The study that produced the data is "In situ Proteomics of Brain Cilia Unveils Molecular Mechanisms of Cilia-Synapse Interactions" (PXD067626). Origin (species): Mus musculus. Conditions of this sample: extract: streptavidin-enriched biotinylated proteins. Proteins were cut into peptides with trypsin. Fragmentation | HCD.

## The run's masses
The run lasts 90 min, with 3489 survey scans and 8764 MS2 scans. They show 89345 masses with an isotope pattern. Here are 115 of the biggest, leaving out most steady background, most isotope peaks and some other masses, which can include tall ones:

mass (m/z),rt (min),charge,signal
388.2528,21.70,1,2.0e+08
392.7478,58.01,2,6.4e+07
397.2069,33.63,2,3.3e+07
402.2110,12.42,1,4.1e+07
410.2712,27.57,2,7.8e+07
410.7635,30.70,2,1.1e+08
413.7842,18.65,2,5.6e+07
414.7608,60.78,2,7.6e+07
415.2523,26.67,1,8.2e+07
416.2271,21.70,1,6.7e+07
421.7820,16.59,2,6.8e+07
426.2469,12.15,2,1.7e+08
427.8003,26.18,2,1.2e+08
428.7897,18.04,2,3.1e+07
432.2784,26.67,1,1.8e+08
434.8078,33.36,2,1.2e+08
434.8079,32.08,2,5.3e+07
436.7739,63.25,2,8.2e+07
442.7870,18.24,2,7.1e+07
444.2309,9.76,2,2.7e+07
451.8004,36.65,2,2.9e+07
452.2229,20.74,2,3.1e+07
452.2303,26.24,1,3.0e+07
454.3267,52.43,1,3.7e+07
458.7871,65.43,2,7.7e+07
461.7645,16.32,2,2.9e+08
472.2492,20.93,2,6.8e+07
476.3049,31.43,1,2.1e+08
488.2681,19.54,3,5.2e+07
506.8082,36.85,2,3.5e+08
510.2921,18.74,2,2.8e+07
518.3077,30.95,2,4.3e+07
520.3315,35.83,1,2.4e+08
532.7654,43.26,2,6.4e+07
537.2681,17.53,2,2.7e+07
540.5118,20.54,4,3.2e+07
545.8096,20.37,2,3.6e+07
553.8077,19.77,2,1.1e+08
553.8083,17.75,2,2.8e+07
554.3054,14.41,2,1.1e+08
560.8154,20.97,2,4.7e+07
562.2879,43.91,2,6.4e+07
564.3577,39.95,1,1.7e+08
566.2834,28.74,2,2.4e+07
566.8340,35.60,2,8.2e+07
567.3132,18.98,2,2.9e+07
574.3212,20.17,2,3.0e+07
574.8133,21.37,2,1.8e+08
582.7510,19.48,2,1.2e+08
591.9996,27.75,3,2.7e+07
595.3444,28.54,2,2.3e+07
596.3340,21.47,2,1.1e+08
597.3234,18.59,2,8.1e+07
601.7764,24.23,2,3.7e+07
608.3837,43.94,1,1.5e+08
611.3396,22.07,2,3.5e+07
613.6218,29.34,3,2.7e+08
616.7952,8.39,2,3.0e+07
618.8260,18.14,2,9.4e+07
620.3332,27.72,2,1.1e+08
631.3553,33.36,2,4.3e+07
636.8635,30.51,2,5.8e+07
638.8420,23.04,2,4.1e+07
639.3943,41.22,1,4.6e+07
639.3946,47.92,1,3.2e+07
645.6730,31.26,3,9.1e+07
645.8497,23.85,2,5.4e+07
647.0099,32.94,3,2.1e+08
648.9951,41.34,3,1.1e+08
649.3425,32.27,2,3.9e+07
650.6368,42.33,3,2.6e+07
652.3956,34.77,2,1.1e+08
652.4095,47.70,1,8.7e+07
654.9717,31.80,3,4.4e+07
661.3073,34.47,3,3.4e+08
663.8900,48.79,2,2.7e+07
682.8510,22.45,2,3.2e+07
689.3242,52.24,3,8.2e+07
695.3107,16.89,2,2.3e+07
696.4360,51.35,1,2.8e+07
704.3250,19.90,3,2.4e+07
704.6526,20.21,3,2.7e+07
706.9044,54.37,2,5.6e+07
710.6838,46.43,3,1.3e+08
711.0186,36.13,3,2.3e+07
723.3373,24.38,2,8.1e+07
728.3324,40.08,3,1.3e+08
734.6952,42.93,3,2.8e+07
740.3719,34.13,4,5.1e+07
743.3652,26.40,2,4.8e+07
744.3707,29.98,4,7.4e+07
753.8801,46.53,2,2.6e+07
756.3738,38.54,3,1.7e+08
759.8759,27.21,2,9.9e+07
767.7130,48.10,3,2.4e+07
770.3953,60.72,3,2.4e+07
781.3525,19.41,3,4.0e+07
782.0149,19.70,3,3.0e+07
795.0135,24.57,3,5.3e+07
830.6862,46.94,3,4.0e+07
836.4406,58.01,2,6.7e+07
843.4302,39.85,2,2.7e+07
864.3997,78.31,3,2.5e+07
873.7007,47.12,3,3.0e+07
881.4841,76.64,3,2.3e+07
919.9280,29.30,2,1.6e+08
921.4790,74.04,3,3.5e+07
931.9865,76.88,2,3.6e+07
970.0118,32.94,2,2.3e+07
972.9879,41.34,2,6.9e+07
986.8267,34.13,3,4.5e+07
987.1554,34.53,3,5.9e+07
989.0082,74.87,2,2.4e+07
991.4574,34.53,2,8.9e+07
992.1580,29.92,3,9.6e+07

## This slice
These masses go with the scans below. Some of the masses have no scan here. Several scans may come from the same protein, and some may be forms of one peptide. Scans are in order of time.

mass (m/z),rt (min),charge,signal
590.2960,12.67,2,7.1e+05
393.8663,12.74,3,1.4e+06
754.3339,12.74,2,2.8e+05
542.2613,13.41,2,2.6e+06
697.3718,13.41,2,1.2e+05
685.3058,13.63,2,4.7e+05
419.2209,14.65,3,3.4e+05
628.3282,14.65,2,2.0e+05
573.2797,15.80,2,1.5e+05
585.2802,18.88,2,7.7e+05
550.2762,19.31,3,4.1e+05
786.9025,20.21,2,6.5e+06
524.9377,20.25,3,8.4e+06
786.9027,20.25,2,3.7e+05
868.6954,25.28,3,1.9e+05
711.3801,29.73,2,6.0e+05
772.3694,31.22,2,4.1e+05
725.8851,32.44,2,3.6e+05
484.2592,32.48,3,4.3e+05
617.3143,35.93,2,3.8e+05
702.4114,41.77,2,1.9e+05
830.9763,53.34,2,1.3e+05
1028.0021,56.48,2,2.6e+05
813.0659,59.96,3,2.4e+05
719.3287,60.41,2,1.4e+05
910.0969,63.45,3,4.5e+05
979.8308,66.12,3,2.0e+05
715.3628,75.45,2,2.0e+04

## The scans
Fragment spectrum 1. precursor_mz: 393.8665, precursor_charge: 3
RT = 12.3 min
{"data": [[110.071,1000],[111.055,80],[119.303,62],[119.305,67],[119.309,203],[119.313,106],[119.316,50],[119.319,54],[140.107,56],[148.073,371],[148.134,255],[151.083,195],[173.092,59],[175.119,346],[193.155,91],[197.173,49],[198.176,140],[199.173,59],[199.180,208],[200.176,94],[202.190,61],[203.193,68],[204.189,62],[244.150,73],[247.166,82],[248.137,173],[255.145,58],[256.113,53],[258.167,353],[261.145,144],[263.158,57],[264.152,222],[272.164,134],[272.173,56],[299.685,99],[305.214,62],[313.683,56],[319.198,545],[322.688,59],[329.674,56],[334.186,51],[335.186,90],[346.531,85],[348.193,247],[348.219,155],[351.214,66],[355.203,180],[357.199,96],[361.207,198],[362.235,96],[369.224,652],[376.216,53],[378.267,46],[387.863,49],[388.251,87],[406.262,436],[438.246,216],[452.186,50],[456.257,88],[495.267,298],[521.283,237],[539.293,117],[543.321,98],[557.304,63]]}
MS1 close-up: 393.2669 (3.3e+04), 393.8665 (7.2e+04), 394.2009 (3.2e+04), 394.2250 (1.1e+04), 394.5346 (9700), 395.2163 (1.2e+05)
Peaks accounted for: y1 +R at 175.12, y2 +P at 272.17, y3 +P at 369.22, b1 +(+304.21)-T at 406.26, b2 +H at 543.32, b2²⁺ at 272.16, b3²⁺ +T at 322.69, y2-NH3 at 255.15, y3-H2O at 351.21, y4-H3PO4 at 438.25, y5-H3PO4 at 539.29, b2-H2O²⁺ at 263.16, b3-H2O²⁺ at 313.68, b4-H3PO4²⁺ at 357.20, a1 at 378.27, prec-H3PO4³⁺ at 361.21, prec-H2O³⁺ at 387.86, immonium H at 110.07, tag ion at 305.21
Leading candidate: (+304.21)-THTS(+79.97)PPR
Match probability: 80%
Also possible: (+304.21)-THT(+79.97)SPPR (prob. 15%)
The doubt is over which residue is modified.
Protein: Hepatic and glial cell adhesion molecule (Hepacam, Q640R3)

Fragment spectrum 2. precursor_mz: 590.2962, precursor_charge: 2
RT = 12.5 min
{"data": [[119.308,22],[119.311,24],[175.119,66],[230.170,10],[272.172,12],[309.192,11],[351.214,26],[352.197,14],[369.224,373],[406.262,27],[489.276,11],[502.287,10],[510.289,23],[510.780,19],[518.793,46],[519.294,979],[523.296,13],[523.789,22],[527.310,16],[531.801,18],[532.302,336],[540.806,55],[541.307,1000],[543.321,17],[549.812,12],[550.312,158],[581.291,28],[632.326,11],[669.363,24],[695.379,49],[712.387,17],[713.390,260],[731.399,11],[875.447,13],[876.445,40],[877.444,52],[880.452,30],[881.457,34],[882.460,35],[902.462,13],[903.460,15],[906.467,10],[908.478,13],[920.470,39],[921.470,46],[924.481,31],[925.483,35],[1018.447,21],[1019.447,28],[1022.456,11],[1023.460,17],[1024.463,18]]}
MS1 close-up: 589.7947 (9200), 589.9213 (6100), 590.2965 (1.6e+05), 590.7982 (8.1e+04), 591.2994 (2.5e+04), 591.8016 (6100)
Peaks accounted for: y1 +R at 175.12, y2 +P at 272.17, y3 +P at 369.22, b1 +(+304.21)-T at 406.26, b2 +H at 543.32, y3-H2O at 351.21, y3-NH3 at 352.20, b4-H3PO4 at 713.39, prec-H3PO4²⁺ at 541.31, prec-H2O²⁺ at 581.29
Leading candidate: (+304.21)-THTS(+79.97)PPR
Match probability: 95%
Protein: Hepatic and glial cell adhesion molecule (Hepacam, Q640R3)

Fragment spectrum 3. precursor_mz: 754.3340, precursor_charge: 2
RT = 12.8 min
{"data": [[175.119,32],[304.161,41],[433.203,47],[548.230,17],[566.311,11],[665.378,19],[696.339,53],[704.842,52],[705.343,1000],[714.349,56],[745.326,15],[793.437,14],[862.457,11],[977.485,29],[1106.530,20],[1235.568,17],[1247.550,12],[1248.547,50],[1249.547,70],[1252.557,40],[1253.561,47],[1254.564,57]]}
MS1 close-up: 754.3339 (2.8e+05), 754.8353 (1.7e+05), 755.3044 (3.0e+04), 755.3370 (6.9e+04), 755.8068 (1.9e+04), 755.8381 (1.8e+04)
Peaks accounted for: y1 +R at 175.12, y2 +E at 304.16, y3 +E at 433.20, y4 +D at 548.23, b3 +(+304.21)-SSS at 566.31, b4 +V at 665.38, b5 +Q at 793.44, b6-H3PO4 at 862.46, b7-H3PO4 at 977.49, b8-H3PO4 at 1106.53, b9-H3PO4 at 1235.57, prec-H3PO4²⁺ at 705.34, prec-H2O²⁺ at 745.33
Leading candidate: (+304.21)-SSSVQS(+79.97)DEER
Match probability: 99%
Protein: Transmembrane protein 163 (Tmem163, Q8C996)

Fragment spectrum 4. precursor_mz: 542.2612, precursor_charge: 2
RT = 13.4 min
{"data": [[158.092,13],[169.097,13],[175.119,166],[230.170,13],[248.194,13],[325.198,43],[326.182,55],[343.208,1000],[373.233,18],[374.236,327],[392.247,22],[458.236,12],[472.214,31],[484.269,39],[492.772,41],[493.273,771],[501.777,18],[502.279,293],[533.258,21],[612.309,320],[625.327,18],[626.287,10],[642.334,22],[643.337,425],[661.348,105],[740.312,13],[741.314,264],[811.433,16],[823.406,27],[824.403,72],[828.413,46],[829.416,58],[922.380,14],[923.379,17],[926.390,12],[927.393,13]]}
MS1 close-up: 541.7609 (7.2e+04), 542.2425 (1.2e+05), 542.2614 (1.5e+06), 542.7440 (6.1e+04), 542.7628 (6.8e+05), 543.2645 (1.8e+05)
Peaks accounted for: y1 +R at 175.12, y3 +PA at 343.21, y4 +D at 458.24, y6 +PG at 612.31, b1 +(+304.21)-S(+79.97) at 472.21, b3 +PG at 626.29, b4 +D at 741.31, y1-NH3 at 158.09, y3-H2O at 325.20, y3-NH3 at 326.18, b4-H3PO4 at 643.34, b6-H3PO4 at 811.43, prec-H3PO4²⁺ at 493.27, prec-H2O²⁺ at 533.26, PA internal at 169.10
Leading candidate: (+304.21)-S(+79.97)PGDPAR
Match probability: 95%
Protein: Tubulin polymerization-promoting protein (Tppp, Q7TQD2)

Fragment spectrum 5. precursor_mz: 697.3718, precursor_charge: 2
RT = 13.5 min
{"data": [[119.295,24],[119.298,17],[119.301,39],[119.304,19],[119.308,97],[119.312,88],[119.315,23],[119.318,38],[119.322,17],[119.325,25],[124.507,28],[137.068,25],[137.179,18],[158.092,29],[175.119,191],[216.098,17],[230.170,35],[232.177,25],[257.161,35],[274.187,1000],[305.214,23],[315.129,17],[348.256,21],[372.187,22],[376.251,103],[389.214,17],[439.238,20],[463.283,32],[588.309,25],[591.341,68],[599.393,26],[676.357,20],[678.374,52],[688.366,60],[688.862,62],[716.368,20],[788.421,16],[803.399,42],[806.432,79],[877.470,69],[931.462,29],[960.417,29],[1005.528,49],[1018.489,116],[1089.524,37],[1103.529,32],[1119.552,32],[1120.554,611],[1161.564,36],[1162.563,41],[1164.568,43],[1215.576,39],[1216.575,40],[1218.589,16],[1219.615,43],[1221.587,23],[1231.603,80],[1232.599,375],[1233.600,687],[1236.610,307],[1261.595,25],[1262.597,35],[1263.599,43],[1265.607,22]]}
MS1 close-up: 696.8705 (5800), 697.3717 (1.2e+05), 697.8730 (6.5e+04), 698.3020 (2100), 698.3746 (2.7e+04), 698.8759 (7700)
Peaks accounted for: y1 +R at 175.12, y2 +V at 274.19, y3 +D at 389.21, y5 +AQ at 588.31, y6 +Q at 716.37, y7 +S at 803.40, y8 +Q at 931.46, y9 +S at 1018.49, b1 +(+304.21)-A at 376.25, b2 +S at 463.28, b3 +Q at 591.34, b4 +S at 678.37, b5 +Q at 806.43, b6 +A at 877.47, b7 +Q at 1005.53, b8 +D at 1120.55, b9 +V at 1219.62, y1-NH3 at 158.09, y2-NH3 at 257.16, y3-NH3 at 372.19, b5-H2O at 788.42, b8-NH3 at 1103.53, a1 at 348.26, prec-H2O²⁺ at 688.37, prec-NH3²⁺ at 688.86, SQ internal at 216.10, AQD internal at 315.13, tag ion at 305.21
Leading candidate: (+304.21)-ASQSQAQDVR
Match probability: 99%
Protein: Isocitrate dehydrogenase [NAD] subunit, mitochondrial (Idh3b, Q91VA7)

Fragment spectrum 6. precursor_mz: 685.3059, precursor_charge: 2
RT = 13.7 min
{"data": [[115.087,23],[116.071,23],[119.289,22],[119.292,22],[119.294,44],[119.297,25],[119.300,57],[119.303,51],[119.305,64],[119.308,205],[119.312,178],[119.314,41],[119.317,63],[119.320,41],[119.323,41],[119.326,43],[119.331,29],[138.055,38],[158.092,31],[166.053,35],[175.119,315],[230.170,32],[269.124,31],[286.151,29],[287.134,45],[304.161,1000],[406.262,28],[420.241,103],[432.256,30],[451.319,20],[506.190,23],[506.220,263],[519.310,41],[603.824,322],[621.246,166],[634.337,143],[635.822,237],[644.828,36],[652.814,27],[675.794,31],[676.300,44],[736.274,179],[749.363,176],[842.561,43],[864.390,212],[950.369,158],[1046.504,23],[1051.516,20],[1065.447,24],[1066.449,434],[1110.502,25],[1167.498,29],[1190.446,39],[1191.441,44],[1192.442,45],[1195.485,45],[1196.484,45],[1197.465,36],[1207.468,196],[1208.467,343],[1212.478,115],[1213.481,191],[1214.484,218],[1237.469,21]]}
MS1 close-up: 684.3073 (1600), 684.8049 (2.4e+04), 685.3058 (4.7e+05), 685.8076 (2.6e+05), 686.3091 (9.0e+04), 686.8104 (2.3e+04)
Peaks accounted for: y1 +R at 175.12, y2 +E at 304.16, y4 +SD at 506.22, y5 +D at 621.25, y6 +D at 736.27, y8 +VD at 950.37, b1 +(+304.21)-D at 420.24, b2 +V at 519.31, b3 +D at 634.34, b4 +D at 749.36, b5 +D at 864.39, b7 +SD at 1066.45, b8 +E at 1195.49, y1-NH3 at 158.09, y2-H2O at 286.15, y2-NH3 at 287.13, a8 at 1167.50, prec-H2O²⁺ at 676.30, b8 13C at 1196.48
Leading candidate: (+304.21)-DVDDDSDER
Match probability: 99%
Protein: ATP-binding cassette sub-family F member 1 (Abcf1, Q6P542)

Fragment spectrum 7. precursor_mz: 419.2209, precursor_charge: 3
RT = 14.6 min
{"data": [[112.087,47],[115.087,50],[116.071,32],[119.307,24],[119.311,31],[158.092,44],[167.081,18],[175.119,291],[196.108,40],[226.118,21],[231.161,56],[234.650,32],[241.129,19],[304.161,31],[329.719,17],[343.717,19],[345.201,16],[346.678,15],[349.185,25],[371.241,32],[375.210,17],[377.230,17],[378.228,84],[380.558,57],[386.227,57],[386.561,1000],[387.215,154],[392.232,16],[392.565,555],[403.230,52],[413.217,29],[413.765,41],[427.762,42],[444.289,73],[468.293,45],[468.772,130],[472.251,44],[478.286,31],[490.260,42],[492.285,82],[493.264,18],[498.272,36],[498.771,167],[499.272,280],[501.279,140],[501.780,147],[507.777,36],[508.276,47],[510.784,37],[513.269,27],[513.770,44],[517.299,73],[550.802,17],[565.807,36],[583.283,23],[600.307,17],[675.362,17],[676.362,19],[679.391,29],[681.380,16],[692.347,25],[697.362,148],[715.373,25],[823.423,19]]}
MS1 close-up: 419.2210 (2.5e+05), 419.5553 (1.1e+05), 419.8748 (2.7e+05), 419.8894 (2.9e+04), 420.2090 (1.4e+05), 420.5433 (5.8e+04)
Peaks accounted for: y1 +R at 175.12, y2 +E at 304.16, y3 +V at 403.23, b1²⁺ +(+304.21)-R at 231.16, b3²⁺ +PQ at 343.72, y1-NH3 at 158.09, y4-H3PO4 at 472.25, y5-H3PO4 at 600.31, y6-H3PO4 at 697.36, y6-H3PO4²⁺ at 349.19, b4-H3PO4²⁺ at 378.23, b5-H3PO4²⁺ at 427.76, b6-H3PO4²⁺ at 492.29, prec-H3PO4³⁺ at 386.56, prec-H2O³⁺ at 413.22, PQ internal at 226.12, immonium R-NH3 at 112.09
Leading candidate: (+304.21)-RPQS(+79.97)VER
Match probability: 99%
Protein: Etoposide-induced protein 2.4 (Ei24, Q61070)

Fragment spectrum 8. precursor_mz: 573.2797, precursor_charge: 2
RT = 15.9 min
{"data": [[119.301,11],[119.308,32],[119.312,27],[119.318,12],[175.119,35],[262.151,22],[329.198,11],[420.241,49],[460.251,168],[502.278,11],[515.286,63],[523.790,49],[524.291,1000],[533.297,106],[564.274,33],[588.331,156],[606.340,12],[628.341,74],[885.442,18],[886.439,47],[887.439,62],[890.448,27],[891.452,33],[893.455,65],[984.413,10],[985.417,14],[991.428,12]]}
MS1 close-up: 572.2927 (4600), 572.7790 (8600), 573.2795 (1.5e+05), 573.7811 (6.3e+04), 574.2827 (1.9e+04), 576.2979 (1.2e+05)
Peaks accounted for: y1 +R at 175.12, y2 +S at 262.15, y4 +PT at 460.25, b1 +(+304.21)-D at 420.24, y6-H3PO4 at 628.34, b3-H3PO4 at 588.33, prec-H3PO4²⁺ at 524.29, prec-H2O²⁺ at 564.27
Leading candidate: (+304.21)-DVS(+79.97)PTSR
Match probability: 98%
Protein: Cortactin-binding protein 2 (Cttnbp2, B9EJA2)

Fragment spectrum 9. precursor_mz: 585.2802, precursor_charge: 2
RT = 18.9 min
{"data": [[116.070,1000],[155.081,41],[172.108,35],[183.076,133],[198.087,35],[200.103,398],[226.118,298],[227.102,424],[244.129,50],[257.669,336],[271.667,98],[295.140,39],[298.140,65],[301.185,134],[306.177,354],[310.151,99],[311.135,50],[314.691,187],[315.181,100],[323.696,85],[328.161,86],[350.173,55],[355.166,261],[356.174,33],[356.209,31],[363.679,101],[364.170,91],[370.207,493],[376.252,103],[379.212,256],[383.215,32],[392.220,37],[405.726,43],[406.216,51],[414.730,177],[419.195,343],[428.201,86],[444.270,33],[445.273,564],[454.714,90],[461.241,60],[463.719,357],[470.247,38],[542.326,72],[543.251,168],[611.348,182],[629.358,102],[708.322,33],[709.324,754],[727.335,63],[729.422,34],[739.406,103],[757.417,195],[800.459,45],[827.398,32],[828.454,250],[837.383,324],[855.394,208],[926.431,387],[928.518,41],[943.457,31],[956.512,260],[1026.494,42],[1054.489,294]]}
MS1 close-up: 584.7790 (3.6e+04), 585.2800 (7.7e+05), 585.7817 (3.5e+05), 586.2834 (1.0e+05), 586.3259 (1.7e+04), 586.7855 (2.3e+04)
Peaks accounted for: y1 +P at 116.07, y2 +Q at 244.13, b1 +(+304.21)-A at 376.25, b2 +S(+79.97) at 543.25, b4 +PS at 727.34, b5 +Q at 855.39, b6 +A at 926.43, b7 +Q at 1054.49, y2-H2O at 226.12, y2-NH3 at 227.10, y3-NH3 at 298.14, b2-H3PO4 at 445.27, b3-H3PO4 at 542.33, b4-H3PO4 at 629.36, b4-H2O at 709.32, b5-H3PO4 at 757.42, b5-H2O at 837.38, b6-H3PO4 at 828.45, b7-H3PO4 at 956.51, a5 at 827.40, a7 at 1026.49, QA-CO internal at 172.11, QA internal at 200.10, QAQ internal at 328.16
Leading candidate: (+304.21)-AS(+79.97)PSQAQP
Match probability: 99%
Protein: a variant or close relative of Synapsin-1 (Syn1, O88935)

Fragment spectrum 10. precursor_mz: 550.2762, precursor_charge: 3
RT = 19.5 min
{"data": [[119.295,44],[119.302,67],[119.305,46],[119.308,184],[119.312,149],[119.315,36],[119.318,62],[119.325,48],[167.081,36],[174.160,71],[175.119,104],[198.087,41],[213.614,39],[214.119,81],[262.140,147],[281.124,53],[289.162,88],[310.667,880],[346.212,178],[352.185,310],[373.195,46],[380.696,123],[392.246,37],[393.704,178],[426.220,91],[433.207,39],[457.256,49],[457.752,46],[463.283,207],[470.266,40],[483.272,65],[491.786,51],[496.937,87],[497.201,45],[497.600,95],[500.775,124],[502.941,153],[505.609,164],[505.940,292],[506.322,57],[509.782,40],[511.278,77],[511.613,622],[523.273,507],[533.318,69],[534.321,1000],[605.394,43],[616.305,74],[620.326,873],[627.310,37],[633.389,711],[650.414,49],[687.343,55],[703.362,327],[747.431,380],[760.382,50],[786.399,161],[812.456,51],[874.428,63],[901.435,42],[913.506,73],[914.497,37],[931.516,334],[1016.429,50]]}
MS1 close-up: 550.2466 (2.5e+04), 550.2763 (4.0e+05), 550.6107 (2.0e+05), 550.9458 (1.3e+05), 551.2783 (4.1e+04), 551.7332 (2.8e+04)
Peaks accounted for: y1 +R at 175.12, y2 +N at 289.16, y3 +H at 426.22, y3²⁺ at 213.61, y4 +P at 523.27, y4²⁺ at 262.14, y5 +P at 620.33, y5²⁺ at 310.67, y8 +NTT(+79.97) at 1016.43, b1 +(+304.21)-S at 392.25, b2 +A at 463.28, b3 +A at 534.32, b4 +V at 633.39, b5 +N at 747.43, y6-H3PO4 at 703.36, y6-H3PO4²⁺ at 352.19, b7-H3PO4 at 931.52, a3 at 506.32, a4 at 605.39, VN internal at 214.12
Leading candidate: (+304.21)-SAAVNTT(+79.97)PPHNR
Match probability: 99%
Protein: Ral GTPase-activating protein subunit beta (Ralgapb, Q8BQZ4)

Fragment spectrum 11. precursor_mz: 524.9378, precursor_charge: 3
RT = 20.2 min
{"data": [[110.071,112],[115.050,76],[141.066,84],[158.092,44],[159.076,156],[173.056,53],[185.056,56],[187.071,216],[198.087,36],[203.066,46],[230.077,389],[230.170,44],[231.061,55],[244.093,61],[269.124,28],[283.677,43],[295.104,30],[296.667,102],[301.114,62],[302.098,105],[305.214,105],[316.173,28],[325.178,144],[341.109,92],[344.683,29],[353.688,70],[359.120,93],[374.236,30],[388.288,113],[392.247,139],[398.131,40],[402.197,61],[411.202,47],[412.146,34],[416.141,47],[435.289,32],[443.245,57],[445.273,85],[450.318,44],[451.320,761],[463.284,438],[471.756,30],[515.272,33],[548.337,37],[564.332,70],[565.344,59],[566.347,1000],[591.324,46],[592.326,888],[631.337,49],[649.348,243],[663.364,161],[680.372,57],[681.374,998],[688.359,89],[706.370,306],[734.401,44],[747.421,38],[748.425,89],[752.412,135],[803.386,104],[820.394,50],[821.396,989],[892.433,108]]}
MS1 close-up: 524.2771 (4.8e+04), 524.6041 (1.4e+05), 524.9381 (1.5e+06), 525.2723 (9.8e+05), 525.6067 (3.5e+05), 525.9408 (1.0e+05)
Peaks accounted for: y1 +K(+304.21) at 451.32, y2 +D at 566.35, y2²⁺ at 283.68, y3 +D at 681.37, y4 +A at 752.41, b1 +(+304.21)-S at 392.25, b2 +A at 463.28, b3 +E at 592.33, b4 +G at 649.35, b5 +G at 706.37, b6 +D at 821.40, b7 +A at 892.43, y2-H2O at 548.34, y3-H2O at 663.36, y4-H2O at 734.40, b2-H2O at 445.27, b4-H2O at 631.34, b5-H2O at 688.36, b6-H2O at 803.39, a2 at 435.29, a3 at 564.33, GG internal at 115.05, EG-CO internal at 159.08, GD internal at 173.06, EG internal at 187.07, DD-CO internal at 203.07, GGD internal at 230.08, DD internal at 231.06, EGG internal at 244.09, GGDA internal at 301.11, DAD internal at 302.10, EGGD internal at 359.12, tag ion at 305.21
Leading candidate: (+304.21)-SAEGGDADDK(+304.21)
Match probability: 99%
Protein: Plasma membrane calcium-transporting ATPase 2 (Atp2b2, Q9R0K7)

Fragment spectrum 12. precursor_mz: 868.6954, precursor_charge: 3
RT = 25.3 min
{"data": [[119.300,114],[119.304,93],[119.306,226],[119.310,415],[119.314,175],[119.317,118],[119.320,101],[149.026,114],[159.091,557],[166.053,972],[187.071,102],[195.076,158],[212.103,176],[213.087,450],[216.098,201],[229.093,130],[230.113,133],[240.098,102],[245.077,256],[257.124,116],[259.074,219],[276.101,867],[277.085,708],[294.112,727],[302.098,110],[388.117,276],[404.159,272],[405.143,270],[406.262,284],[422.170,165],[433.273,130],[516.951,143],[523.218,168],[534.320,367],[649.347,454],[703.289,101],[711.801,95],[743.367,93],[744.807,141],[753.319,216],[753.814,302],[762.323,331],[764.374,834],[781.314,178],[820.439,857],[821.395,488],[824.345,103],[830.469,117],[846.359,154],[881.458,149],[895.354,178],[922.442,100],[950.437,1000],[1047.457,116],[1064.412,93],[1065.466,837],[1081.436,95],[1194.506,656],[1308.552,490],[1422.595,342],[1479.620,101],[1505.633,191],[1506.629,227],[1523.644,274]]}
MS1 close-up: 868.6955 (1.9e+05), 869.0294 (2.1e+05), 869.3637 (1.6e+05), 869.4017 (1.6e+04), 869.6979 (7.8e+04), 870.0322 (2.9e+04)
Peaks accounted for: y1 +M(+15.99) at 166.05, y2 +Q at 294.11, y3 +Q at 422.17, y4 +T at 523.22, y7 +GNS at 781.31, y8 +N at 895.35, y9 +W at 1081.44, b1 +(+304.21)-T at 406.26, b2 +Q at 534.32, b3 +D at 649.35, b4 +D at 764.37, b5 +G at 821.40, b6 +E at 950.44, b7 +D at 1065.47, b8 +E at 1194.51, b9 +N at 1308.55, b10 +N at 1422.60, b11 +T at 1523.64, y2-CH4SO at 230.11, y2-H2O at 276.10, y2-NH3 at 277.09, y3-H2O at 404.16, y3-NH3 at 405.14, y9-NH3 at 1064.41, b7-H2O at 1047.46, b11-H2O at 1505.63, a6 at 922.44, GE internal at 187.07, NT internal at 216.10, NN internal at 229.09, ED internal at 245.08, QQ internal at 257.12, DGE internal at 302.10, immonium W at 159.09, b11-H2O 13C at 1506.63
Leading candidate: (+304.21)-TQDDGEDENNTWNGNSTQQM(+15.99)
Match probability: 99%
Protein: UBX domain-containing protein 4 (Ubxn4, Q8VCH8)

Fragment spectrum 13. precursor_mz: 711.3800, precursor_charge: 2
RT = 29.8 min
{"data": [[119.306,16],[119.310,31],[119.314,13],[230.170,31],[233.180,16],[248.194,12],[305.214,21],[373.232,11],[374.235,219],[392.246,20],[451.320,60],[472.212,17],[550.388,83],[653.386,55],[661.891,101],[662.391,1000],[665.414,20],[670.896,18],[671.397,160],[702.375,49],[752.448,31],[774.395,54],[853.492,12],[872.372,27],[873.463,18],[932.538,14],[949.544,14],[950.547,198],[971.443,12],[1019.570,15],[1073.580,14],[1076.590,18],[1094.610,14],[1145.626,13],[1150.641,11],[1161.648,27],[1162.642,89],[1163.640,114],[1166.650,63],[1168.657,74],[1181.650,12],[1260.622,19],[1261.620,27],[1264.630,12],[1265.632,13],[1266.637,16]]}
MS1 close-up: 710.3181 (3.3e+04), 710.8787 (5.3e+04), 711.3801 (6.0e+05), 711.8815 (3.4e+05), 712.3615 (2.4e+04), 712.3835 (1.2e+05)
Peaks accounted for: y1 +K(+304.21) at 451.32, y2 +V at 550.39, y3 +D at 665.41, y4 +S at 752.45, y5 +T at 853.49, y6 +P at 950.55, b1 +(+304.21)-S(+79.97) at 472.21, b5 at 872.37, b6 +V at 971.44, y6-H2O at 932.54, b5-H3PO4 at 774.40, b6-H3PO4 at 873.46, prec-H3PO4²⁺ at 662.39, prec-H2O²⁺ at 702.38, tag ion at 305.21
Leading candidate: (+304.21)-S(+79.97)PTSDVK(+304.21)
Match probability: 99%
Protein: Syntaxin-binding protein 5 (Stxbp5, D3Z2Q2)

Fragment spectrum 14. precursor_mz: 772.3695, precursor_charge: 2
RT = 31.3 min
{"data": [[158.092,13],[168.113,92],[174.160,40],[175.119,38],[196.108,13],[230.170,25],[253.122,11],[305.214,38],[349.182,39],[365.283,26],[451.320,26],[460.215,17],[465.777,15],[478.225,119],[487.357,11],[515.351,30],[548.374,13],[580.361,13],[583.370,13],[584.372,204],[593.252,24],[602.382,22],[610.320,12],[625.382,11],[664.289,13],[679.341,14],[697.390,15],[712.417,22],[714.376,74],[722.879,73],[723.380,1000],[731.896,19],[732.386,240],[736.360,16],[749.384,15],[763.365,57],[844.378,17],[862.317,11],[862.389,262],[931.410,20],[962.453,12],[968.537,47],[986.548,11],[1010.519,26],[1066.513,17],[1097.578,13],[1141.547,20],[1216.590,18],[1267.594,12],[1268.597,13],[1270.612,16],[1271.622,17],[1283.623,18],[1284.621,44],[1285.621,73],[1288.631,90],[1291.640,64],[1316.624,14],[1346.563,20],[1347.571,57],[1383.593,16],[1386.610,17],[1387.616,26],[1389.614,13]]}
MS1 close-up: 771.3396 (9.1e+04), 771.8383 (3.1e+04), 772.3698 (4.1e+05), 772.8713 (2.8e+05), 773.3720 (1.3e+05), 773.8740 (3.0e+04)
Peaks accounted for: y1 +R at 175.12, y3 +SS at 349.18, y4 +E at 478.23, y5 +D at 593.25, y6 +A at 664.29, y8 +PT at 862.39, b2 +(+304.21)-PL at 515.35, b7 at 1066.51, y1-NH3 at 158.09, y4-H2O at 460.22, y8-H2O at 844.38, y9-H3PO4 at 931.41, b3-H3PO4 at 584.37, b7-H3PO4 at 968.54, b8-H3PO4 at 1097.58, a2 at 487.36, prec-H3PO4²⁺ at 723.38, prec-H2O²⁺ at 763.37, tag ion at 305.21
Leading candidate: (+304.21)-PLS(+79.97)PTADESSR
Match probability: 99%
Protein: Protein piccolo (Pclo, Q9QYX7)

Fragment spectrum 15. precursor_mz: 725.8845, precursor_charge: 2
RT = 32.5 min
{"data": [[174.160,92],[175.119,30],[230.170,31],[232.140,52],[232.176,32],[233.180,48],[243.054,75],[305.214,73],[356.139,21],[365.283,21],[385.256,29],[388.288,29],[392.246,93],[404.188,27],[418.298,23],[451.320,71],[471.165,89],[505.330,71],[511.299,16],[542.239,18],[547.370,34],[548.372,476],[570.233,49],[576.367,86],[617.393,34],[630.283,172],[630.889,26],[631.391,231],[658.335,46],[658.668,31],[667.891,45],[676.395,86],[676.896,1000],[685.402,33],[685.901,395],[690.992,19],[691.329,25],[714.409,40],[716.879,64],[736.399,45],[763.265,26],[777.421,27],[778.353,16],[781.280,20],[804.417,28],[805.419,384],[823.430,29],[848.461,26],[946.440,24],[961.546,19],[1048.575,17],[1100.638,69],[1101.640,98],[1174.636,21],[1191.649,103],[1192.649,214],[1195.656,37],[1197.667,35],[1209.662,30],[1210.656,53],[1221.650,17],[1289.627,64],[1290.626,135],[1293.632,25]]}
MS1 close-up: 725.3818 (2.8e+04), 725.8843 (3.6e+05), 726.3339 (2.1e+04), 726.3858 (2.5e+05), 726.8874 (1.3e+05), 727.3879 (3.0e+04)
Peaks accounted for: y1 +K(+304.21) at 451.32, y2 +P at 548.37, y5 +AC(+57.02)S(+79.97) at 946.44, b1 +(+304.21)-S at 392.25, b2 +I at 505.33, b3 +A at 576.37, b4 +C(+57.02) at 736.40, y3-H3PO4 at 617.39, y4-H3PO4 at 777.42, y5-H3PO4 at 848.46, y6-H3PO4 at 961.55, b5-H3PO4 at 805.42, prec-H3PO4²⁺ at 676.90, prec-H2O²⁺ at 716.88, tag ion at 305.21
Leading candidate: (+304.21)-SIAC(+57.02)S(+79.97)PK(+304.21)
Match probability: 99%
Protein: Serine/threonine-protein kinase SMG1 (Smg1, Q8BKX6)

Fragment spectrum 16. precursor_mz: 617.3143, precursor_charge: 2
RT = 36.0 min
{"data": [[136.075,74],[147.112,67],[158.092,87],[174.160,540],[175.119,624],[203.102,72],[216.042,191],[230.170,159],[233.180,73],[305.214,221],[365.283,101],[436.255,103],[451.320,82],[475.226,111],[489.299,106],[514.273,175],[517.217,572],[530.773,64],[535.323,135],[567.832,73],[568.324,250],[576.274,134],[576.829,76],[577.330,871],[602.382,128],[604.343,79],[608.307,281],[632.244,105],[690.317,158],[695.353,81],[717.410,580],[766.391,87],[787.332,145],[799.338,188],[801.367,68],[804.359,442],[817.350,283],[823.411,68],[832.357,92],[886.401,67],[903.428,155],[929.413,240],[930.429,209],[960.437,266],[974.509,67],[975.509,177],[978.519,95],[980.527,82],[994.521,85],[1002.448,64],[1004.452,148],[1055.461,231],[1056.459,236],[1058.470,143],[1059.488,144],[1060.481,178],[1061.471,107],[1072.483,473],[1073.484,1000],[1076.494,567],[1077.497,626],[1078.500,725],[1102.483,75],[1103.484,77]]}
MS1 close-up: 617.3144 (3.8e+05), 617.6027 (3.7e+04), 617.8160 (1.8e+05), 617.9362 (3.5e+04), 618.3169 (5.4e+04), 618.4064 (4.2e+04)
Peaks accounted for: y1 +R at 175.12, y3 +Y(+79.97)V at 517.22, y4 +D at 632.24, y6 +SI at 832.36, b2 +(+304.21)-PS at 489.30, b3 +I at 602.38, b4 +D at 717.41, b5 +Y(+79.97) at 960.44, y1-NH3 at 158.09, prec-H3PO4²⁺ at 568.32, prec-H2O²⁺ at 608.31, immonium Y at 136.08, immonium Y(ph) at 216.04, tag ion at 305.21
Leading candidate: (+304.21)-PSIDY(+79.97)VR
Match probability: 99%
Protein: LanC-like protein 2 (Lancl2, Q9JJK2)

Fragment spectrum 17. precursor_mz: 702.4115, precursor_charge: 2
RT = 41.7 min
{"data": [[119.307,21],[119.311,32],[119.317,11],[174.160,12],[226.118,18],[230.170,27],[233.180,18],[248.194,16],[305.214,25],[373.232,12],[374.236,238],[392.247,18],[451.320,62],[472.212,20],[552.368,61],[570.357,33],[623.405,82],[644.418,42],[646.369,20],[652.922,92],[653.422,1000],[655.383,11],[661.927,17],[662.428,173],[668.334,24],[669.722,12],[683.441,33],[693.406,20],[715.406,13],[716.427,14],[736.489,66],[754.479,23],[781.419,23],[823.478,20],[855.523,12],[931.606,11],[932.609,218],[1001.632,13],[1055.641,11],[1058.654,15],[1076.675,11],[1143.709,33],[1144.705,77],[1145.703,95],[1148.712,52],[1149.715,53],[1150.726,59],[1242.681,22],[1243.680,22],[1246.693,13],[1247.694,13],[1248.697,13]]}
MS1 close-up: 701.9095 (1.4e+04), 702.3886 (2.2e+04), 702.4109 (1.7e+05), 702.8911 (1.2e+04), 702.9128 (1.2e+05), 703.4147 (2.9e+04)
Peaks accounted for: y1 +K(+304.21) at 451.32, y2 +T at 552.37, y3 +A at 623.41, y4 +L at 736.49, y6 +PV at 932.61, b1 +(+304.21)-S(+79.97) at 472.21, b3 +PV at 668.33, b4 +L at 781.42, b3-H3PO4 at 570.36, b4-H3PO4 at 683.44, b5-H3PO4 at 754.48, b6-H3PO4 at 855.52, prec-H3PO4²⁺ at 653.42, prec-H2O²⁺ at 693.41, tag ion at 305.21
Leading candidate: (+304.21)-S(+79.97)PVLATK(+304.21)
Match probability: 99%
Protein: Solute carrier family 26 member 6 (Slc26a6, Q8CIW6)

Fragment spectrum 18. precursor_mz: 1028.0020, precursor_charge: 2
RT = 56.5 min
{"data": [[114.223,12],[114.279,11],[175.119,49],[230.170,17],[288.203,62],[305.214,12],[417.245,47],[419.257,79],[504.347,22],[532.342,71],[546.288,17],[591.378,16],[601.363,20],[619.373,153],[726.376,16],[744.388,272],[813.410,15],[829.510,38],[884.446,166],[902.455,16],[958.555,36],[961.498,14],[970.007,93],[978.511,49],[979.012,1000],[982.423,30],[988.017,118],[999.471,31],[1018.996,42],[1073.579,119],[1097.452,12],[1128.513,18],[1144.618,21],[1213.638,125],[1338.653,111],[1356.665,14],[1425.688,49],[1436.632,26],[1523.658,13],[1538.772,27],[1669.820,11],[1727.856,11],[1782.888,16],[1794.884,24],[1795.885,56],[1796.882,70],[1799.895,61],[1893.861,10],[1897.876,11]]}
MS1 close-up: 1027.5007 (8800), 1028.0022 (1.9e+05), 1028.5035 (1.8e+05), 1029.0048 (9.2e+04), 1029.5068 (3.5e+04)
Peaks accounted for: y1 +R at 175.12, y2 +L at 288.20, y3 +E at 417.25, y4 +E at 546.29, y6 +PT at 744.39, y8 +AS(+79.97) at 982.42, y9 +D at 1097.45, y12 +PIE at 1436.63, y13 +S at 1523.66, b1 +(+304.21)-N at 419.26, b2 +L at 532.34, b3 +S at 619.37, b5 +PI at 829.51, b6 +E at 958.56, b7 +D at 1073.58, b8 +A at 1144.62, y6-H2O at 726.38, y7-H3PO4 at 813.41, y8-H3PO4 at 884.45, y9-H3PO4 at 999.47, y10-H3PO4 at 1128.51, y12-H3PO4 at 1338.65, y13-H3PO4 at 1425.69, y14-H3PO4 at 1538.77, b3-H2O at 601.36, b9-H3PO4 at 1213.64, b13-H3PO4 at 1669.82, a2 at 504.35, a3 at 591.38, prec-H3PO4²⁺ at 979.01, prec-H2O²⁺ at 1019.00, tag ion at 305.21
Leading candidate: (+304.21)-NLSPIEDAS(+79.97)PTEELR
Match probability: 99%
Protein: Protein piccolo (Pclo, Q9QYX7) (or a close relative)

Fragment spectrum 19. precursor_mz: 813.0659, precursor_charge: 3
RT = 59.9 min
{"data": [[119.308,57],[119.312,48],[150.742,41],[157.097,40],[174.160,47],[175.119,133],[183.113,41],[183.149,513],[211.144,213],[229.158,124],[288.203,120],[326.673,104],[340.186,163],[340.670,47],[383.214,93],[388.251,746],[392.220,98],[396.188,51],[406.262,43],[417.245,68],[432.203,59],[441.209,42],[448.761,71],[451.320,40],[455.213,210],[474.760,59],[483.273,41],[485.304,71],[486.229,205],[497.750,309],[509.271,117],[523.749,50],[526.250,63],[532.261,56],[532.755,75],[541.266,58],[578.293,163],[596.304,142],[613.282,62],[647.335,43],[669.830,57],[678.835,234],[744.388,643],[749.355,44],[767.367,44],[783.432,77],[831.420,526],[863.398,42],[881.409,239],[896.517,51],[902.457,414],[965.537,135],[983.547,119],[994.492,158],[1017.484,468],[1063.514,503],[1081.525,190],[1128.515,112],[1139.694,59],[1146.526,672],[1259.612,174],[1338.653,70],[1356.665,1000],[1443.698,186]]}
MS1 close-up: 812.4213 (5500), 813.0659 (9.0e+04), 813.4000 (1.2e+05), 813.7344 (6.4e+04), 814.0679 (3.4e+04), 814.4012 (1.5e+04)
Relative to scan 18, the neutral mass is about 382.19 Da heavier. Shared peaks include that scan's y1, y2, y3 and y6.
Peaks accounted for: y1 +R at 175.12, y2 +L at 288.20, y3 +E at 417.25, y5 +TE at 647.34, y6 +P at 744.39, y7 +S at 831.42, y8 +A at 902.46, y9 +D at 1017.48, y10 +E at 1146.53, y11 +I at 1259.61, y12 +P at 1356.67, y12²⁺ at 678.84, y13 +S at 1443.70, b1 +(+304.21)-T(+79.97) at 486.23, b4 +PPS at 767.37, b5 +N at 881.41, b6 +L at 994.49, b7 +S at 1081.53, y10-H2O at 1128.52, y12-H2O at 1338.65, y12-H2O²⁺ at 669.83, b2-H3PO4 at 485.30, b4-H2O at 749.36, b5-H3PO4 at 783.43, b5-H2O at 863.40, b6-H3PO4 at 896.52, b7-H3PO4 at 983.55, b7-H2O at 1063.51, PI-CO internal at 183.15, PI internal at 211.14, PIE internal at 340.19, PPSN internal at 396.19, PIED internal at 455.21, PPSNL internal at 509.27, PIEDA internal at 526.25, PPSNLS internal at 596.30, PIEDAS internal at 613.28
Leading candidate: (+304.21)-T(+79.97)PPSNLSPIEDASPTEELR
Match probability: 99%
Protein: Protein piccolo (Pclo, Q9QYX7) (or a close relative)

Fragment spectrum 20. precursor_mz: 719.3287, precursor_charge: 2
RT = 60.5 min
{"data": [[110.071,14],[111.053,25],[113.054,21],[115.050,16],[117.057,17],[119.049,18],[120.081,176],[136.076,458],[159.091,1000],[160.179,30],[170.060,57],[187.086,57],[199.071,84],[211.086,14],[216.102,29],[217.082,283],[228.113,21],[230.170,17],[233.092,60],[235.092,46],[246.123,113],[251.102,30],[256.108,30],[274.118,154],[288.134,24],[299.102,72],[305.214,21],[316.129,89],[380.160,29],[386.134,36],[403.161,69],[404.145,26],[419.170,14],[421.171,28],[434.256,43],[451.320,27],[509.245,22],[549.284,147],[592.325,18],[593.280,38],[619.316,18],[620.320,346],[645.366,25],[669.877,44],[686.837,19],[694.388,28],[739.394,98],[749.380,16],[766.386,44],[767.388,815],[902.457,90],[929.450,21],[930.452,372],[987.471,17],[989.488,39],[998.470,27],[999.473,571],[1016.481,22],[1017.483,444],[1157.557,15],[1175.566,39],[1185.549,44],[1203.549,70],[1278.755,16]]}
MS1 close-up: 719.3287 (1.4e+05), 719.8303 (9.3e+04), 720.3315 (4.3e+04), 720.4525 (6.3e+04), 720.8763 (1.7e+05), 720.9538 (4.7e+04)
Peaks accounted for: y2 +ES at 235.09, y3 +W at 421.17, b1 +(+304.21)-E at 434.26, b2 +D at 549.28, b3 +A at 620.32, b4 +F at 767.39, b5 +Y at 930.45, b6 +S at 1017.48, y2-H2O at 217.08, y3-H2O at 403.16, b4-H2O at 749.38, b6-H2O at 999.47, b7-H2O at 1185.55, a3 at 592.33, a4 at 739.39, a5 at 902.46, a6 at 989.49, YS-H2O internal at 233.09, SW-CO internal at 246.12, YS internal at 251.10, SW-H2O internal at 256.11, SW internal at 274.12, WE-CO internal at 288.13, WE internal at 316.13, immonium F at 120.08, immonium Y at 136.08, immonium W at 159.09, tag ion at 305.21
Leading candidate: (+304.21)-EDAFYSWES
Match probability: 99%
Protein: Eukaryotic translation initiation factor 4 gamma 1 (Eif4g1, Q6NZJ6)

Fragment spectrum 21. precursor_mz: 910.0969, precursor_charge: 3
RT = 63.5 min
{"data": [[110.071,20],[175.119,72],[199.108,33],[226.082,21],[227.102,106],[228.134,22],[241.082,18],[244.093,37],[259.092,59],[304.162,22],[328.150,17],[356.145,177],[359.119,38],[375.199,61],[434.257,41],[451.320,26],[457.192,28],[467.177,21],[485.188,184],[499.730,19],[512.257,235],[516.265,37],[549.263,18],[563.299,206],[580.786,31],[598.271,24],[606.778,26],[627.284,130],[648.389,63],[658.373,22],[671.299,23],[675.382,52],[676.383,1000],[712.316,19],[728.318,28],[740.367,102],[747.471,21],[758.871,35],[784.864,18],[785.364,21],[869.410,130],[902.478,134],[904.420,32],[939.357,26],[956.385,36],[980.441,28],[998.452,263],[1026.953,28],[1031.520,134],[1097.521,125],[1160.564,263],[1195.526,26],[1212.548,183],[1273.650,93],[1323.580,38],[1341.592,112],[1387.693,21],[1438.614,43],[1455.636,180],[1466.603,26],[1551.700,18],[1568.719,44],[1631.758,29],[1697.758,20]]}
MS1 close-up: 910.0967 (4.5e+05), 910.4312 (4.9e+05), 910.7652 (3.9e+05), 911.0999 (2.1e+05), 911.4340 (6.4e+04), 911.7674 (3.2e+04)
Peaks accounted for: y1 +R at 175.12, y2 +E at 304.16, y3 +A at 375.20, y4 +H at 512.26, y5 +D at 627.28, y6 +I at 740.37, y7 +E at 869.41, y8 +E at 998.45, y8²⁺ at 499.73, y9 +V at 1097.52, y9²⁺ at 549.26, y10 +D at 1212.55, y10²⁺ at 606.78, y11 +E at 1341.59, y11²⁺ at 671.30, y12 +N at 1455.64, y12²⁺ at 728.32, y13 +L at 1568.72, y13²⁺ at 784.86, y14 +E at 1697.76, y17²⁺ +PEE at 1026.95, b1 +(+304.21)-E at 434.26, b2 +E at 563.30, b3 +I at 676.38, b5 +PE at 902.48, b6 +E at 1031.52, b7 +E at 1160.56, b8 +L at 1273.65, b9 +N at 1387.69, b11 +ED at 1631.76, y8-H2O at 980.44, y10-NH3 at 1195.53, y11-H2O at 1323.58, y12-NH3 at 1438.61, y13-NH3 at 1551.70, b3-H2O at 658.37, a3 at 648.39, prec-NH3³⁺ at 904.42, PE-CO internal at 199.11, NE-H2O internal at 226.08, PE internal at 227.10, LN internal at 228.13, EE-H2O internal at 241.08, NE internal at 244.09, EE internal at 259.09, PEE internal at 356.15, NED internal at 359.12, PEEE internal at 485.19, PEEEL internal at 598.27, PEEELN internal at 712.32, immonium H at 110.07, y13²⁺ 13C at 785.36
Leading candidate: (+304.21)-EEIPEEELNEDVEEIDHAER
Match probability: 99%
Protein: Plasma membrane calcium-transporting ATPase 2 (Atp2b2, Q9R0K7)

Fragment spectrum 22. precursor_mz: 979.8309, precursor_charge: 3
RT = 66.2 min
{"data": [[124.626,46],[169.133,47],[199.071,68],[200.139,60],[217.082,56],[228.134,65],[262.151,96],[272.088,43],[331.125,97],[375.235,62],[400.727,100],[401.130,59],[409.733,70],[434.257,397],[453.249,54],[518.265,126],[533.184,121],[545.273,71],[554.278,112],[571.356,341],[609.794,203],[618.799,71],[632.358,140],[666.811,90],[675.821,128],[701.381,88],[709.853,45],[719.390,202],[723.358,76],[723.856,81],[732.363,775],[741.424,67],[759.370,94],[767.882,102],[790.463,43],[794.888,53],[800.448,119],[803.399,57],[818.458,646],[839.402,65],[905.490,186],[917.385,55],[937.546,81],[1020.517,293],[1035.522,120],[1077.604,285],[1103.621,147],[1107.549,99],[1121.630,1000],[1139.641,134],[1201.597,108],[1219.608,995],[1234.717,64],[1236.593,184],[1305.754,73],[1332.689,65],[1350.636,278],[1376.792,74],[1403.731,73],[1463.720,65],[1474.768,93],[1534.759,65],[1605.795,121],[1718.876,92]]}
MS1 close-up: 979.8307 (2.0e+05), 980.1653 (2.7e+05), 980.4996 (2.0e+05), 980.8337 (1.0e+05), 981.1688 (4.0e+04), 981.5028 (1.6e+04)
Peaks accounted for: y2 +SR at 262.15, y3 +L at 375.24, y5 +PV at 571.36, y7 +TS(+79.97) at 839.40, y9 +PV at 1035.52, y9²⁺ at 518.27, y11 +PS at 1219.61, y12 +I at 1332.69, y13 +A at 1403.73, y14 +A at 1474.77, b1 +(+304.21)-E at 434.26, b3 +PT at 632.36, b4 +S at 719.39, b5 +V at 818.46, b6 +S at 905.49, b7 +D at 1020.52, b8 +S at 1107.55, b9 +E at 1236.59, b10 +N at 1350.64, b11 +I at 1463.72, b12 +A at 1534.76, b13 +A at 1605.80, b14 +I at 1718.88, y7-H3PO4 at 741.42, y9-H3PO4 at 937.55, y11-H3PO4 at 1121.63, y11-H2O at 1201.60, y12-H3PO4 at 1234.72, y13-H3PO4 at 1305.75, y14-H3PO4 at 1376.79, b4-H2O at 701.38, b5-H2O at 800.45, a5 at 790.46, SE-H2O internal at 199.07, NI-CO internal at 200.14, SE internal at 217.08, NI internal at 228.13, SEN internal at 331.13
Leading candidate: (+304.21)-EPTSVSDSENIAAIPSPVTS(+79.97)PVLSR
Match probability: 90%
Also possible: (+304.21)-EPTSVSDSENIAAIPSPVT(+79.97)SPVLSR (prob. 10%)
The doubt is over which residue is modified.
Protein: Phospholipase DDHD1 (Ddhd1, Q80YA3)

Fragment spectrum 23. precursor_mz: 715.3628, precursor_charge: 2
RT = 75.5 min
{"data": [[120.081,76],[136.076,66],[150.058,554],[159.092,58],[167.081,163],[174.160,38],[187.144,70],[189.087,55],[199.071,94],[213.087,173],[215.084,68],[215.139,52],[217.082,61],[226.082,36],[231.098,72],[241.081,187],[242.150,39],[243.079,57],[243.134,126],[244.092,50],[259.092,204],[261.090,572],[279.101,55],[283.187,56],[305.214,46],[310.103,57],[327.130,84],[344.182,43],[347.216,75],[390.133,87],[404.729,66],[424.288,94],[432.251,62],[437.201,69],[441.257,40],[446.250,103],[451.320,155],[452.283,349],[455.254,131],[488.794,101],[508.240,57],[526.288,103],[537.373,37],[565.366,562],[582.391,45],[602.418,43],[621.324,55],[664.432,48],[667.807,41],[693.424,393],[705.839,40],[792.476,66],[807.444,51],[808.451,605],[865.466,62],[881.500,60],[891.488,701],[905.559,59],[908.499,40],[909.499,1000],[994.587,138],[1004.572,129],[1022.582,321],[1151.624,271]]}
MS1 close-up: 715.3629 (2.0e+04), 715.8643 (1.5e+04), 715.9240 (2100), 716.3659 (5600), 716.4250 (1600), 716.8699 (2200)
Peaks accounted for: y1 +M at 150.06, y2 +E at 279.10, b1 +(+304.21)-F at 452.28, b2 +L at 565.37, b3 +Q at 693.42, b4 +D at 808.45, b5 +T at 909.50, b6 +I at 1022.58, b7 +E at 1151.62, y2-H2O at 261.09, y3-H2O at 390.13, b5-H2O at 891.49, b6-H2O at 1004.57, a1 at 424.29, a2 at 537.37, a5 at 881.50, a6 at 994.59, TI-CO internal at 187.14, DT-CO internal at 189.09, DT-H2O internal at 199.07, TI internal at 215.14, DT internal at 217.08, EE-CO internal at 231.10, EE-H2O internal at 241.08, LQ internal at 242.15, IE internal at 243.13, QD internal at 244.09, EE internal at 259.09, TIE internal at 344.18, immonium F at 120.08, tag ion at 305.21
Leading candidate: (+304.21)-FLQDTIEEM
Match probability: 99%
Protein: Mitochondrial proton/calcium exchanger protein (Letm1, Q9Z2I0)

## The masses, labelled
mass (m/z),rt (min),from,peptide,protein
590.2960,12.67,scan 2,(+304.21)-THTS(+79.97)PPR,Hepacam
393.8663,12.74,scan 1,(+304.21)-THTS(+79.97)PPR (site uncertain),Hepacam
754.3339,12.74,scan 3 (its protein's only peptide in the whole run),(+304.21)-SSSVQS(+79.97)DEER,Tmem163 (rests on one peptide)
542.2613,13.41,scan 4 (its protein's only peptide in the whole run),(+304.21)-S(+79.97)PGDPAR,Tppp (rests on one peptide)
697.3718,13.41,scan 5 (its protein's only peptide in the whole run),(+304.21)-ASQSQAQDVR,Idh3b (rests on one peptide)
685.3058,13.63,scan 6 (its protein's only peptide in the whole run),(+304.21)-DVDDDSDER,Abcf1 (rests on one peptide)
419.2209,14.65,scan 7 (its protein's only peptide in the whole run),(+304.21)-RPQS(+79.97)VER,Ei24 (rests on one peptide)
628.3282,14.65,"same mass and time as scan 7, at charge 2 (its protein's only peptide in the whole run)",(+304.21)-RPQS(+79.97)VER,Ei24 (rests on one peptide)
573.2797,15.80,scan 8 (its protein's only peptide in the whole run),(+304.21)-DVS(+79.97)PTSR,Cttnbp2 (rests on one peptide)
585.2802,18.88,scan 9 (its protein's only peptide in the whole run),(+304.21)-AS(+79.97)PSQAQP,a variant or close relative of Syn1 (rests on one peptide)
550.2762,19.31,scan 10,(+304.21)-SAAVNTT(+79.97)PPHNR,Ralgapb
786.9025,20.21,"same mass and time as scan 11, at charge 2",(+304.21)-SAEGGDADDK(+304.21),Atp2b2
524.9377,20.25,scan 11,(+304.21)-SAEGGDADDK(+304.21),Atp2b2
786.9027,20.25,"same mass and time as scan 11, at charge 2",(+304.21)-SAEGGDADDK(+304.21),Atp2b2
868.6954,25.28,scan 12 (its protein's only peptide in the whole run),(+304.21)-TQDDGEDENNTWNGNSTQQM(+15.99),Ubxn4 (rests on one peptide)
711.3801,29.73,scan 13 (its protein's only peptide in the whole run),(+304.21)-S(+79.97)PTSDVK(+304.21),Stxbp5 (rests on one peptide)
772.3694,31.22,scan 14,(+304.21)-PLS(+79.97)PTADESSR,Pclo
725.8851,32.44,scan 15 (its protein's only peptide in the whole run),(+304.21)-SIAC(+57.02)S(+79.97)PK(+304.21),Smg1 (rests on one peptide)
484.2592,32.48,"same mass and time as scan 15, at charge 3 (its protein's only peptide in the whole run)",(+304.21)-SIAC(+57.02)S(+79.97)PK(+304.21),Smg1 (rests on one peptide)
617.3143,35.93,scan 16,(+304.21)-PSIDY(+79.97)VR,Lancl2
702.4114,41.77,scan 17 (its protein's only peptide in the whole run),(+304.21)-S(+79.97)PVLATK(+304.21),Slc26a6 (rests on one peptide)
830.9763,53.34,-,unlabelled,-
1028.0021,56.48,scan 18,(+304.21)-NLSPIEDAS(+79.97)PTEELR,Pclo (or a close relative)
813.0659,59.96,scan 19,(+304.21)-T(+79.97)PPSNLSPIEDASPTEELR,Pclo (or a close relative)
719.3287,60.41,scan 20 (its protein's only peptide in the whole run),(+304.21)-EDAFYSWES,Eif4g1 (rests on one peptide)
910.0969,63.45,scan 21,(+304.21)-EEIPEEELNEDVEEIDHAER,Atp2b2
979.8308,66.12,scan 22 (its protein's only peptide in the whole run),(+304.21)-EPTSVSDSENIAAIPSPVTS(+79.97)PVLSR (site uncertain),Ddhd1 (rests on one peptide)
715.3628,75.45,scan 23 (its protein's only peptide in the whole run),(+304.21)-FLQDTIEEM,Letm1 (rests on one peptide)

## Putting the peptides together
- Scans 11 and 21: 2 peptides of Plasma membrane calcium-transporting ATPase 2 (Atp2b2, Q9R0K7). These scans cover residues 319-328 and 1057-1076 of its 1198 residues.
- Scans 14, 18 and 19: 3 peptides of Protein piccolo (Pclo, Q9QYX7). These scans cover residues 1760-1778 and 3614-3624 of its 5068 residues. 2 of the peptides could also come from a close relative.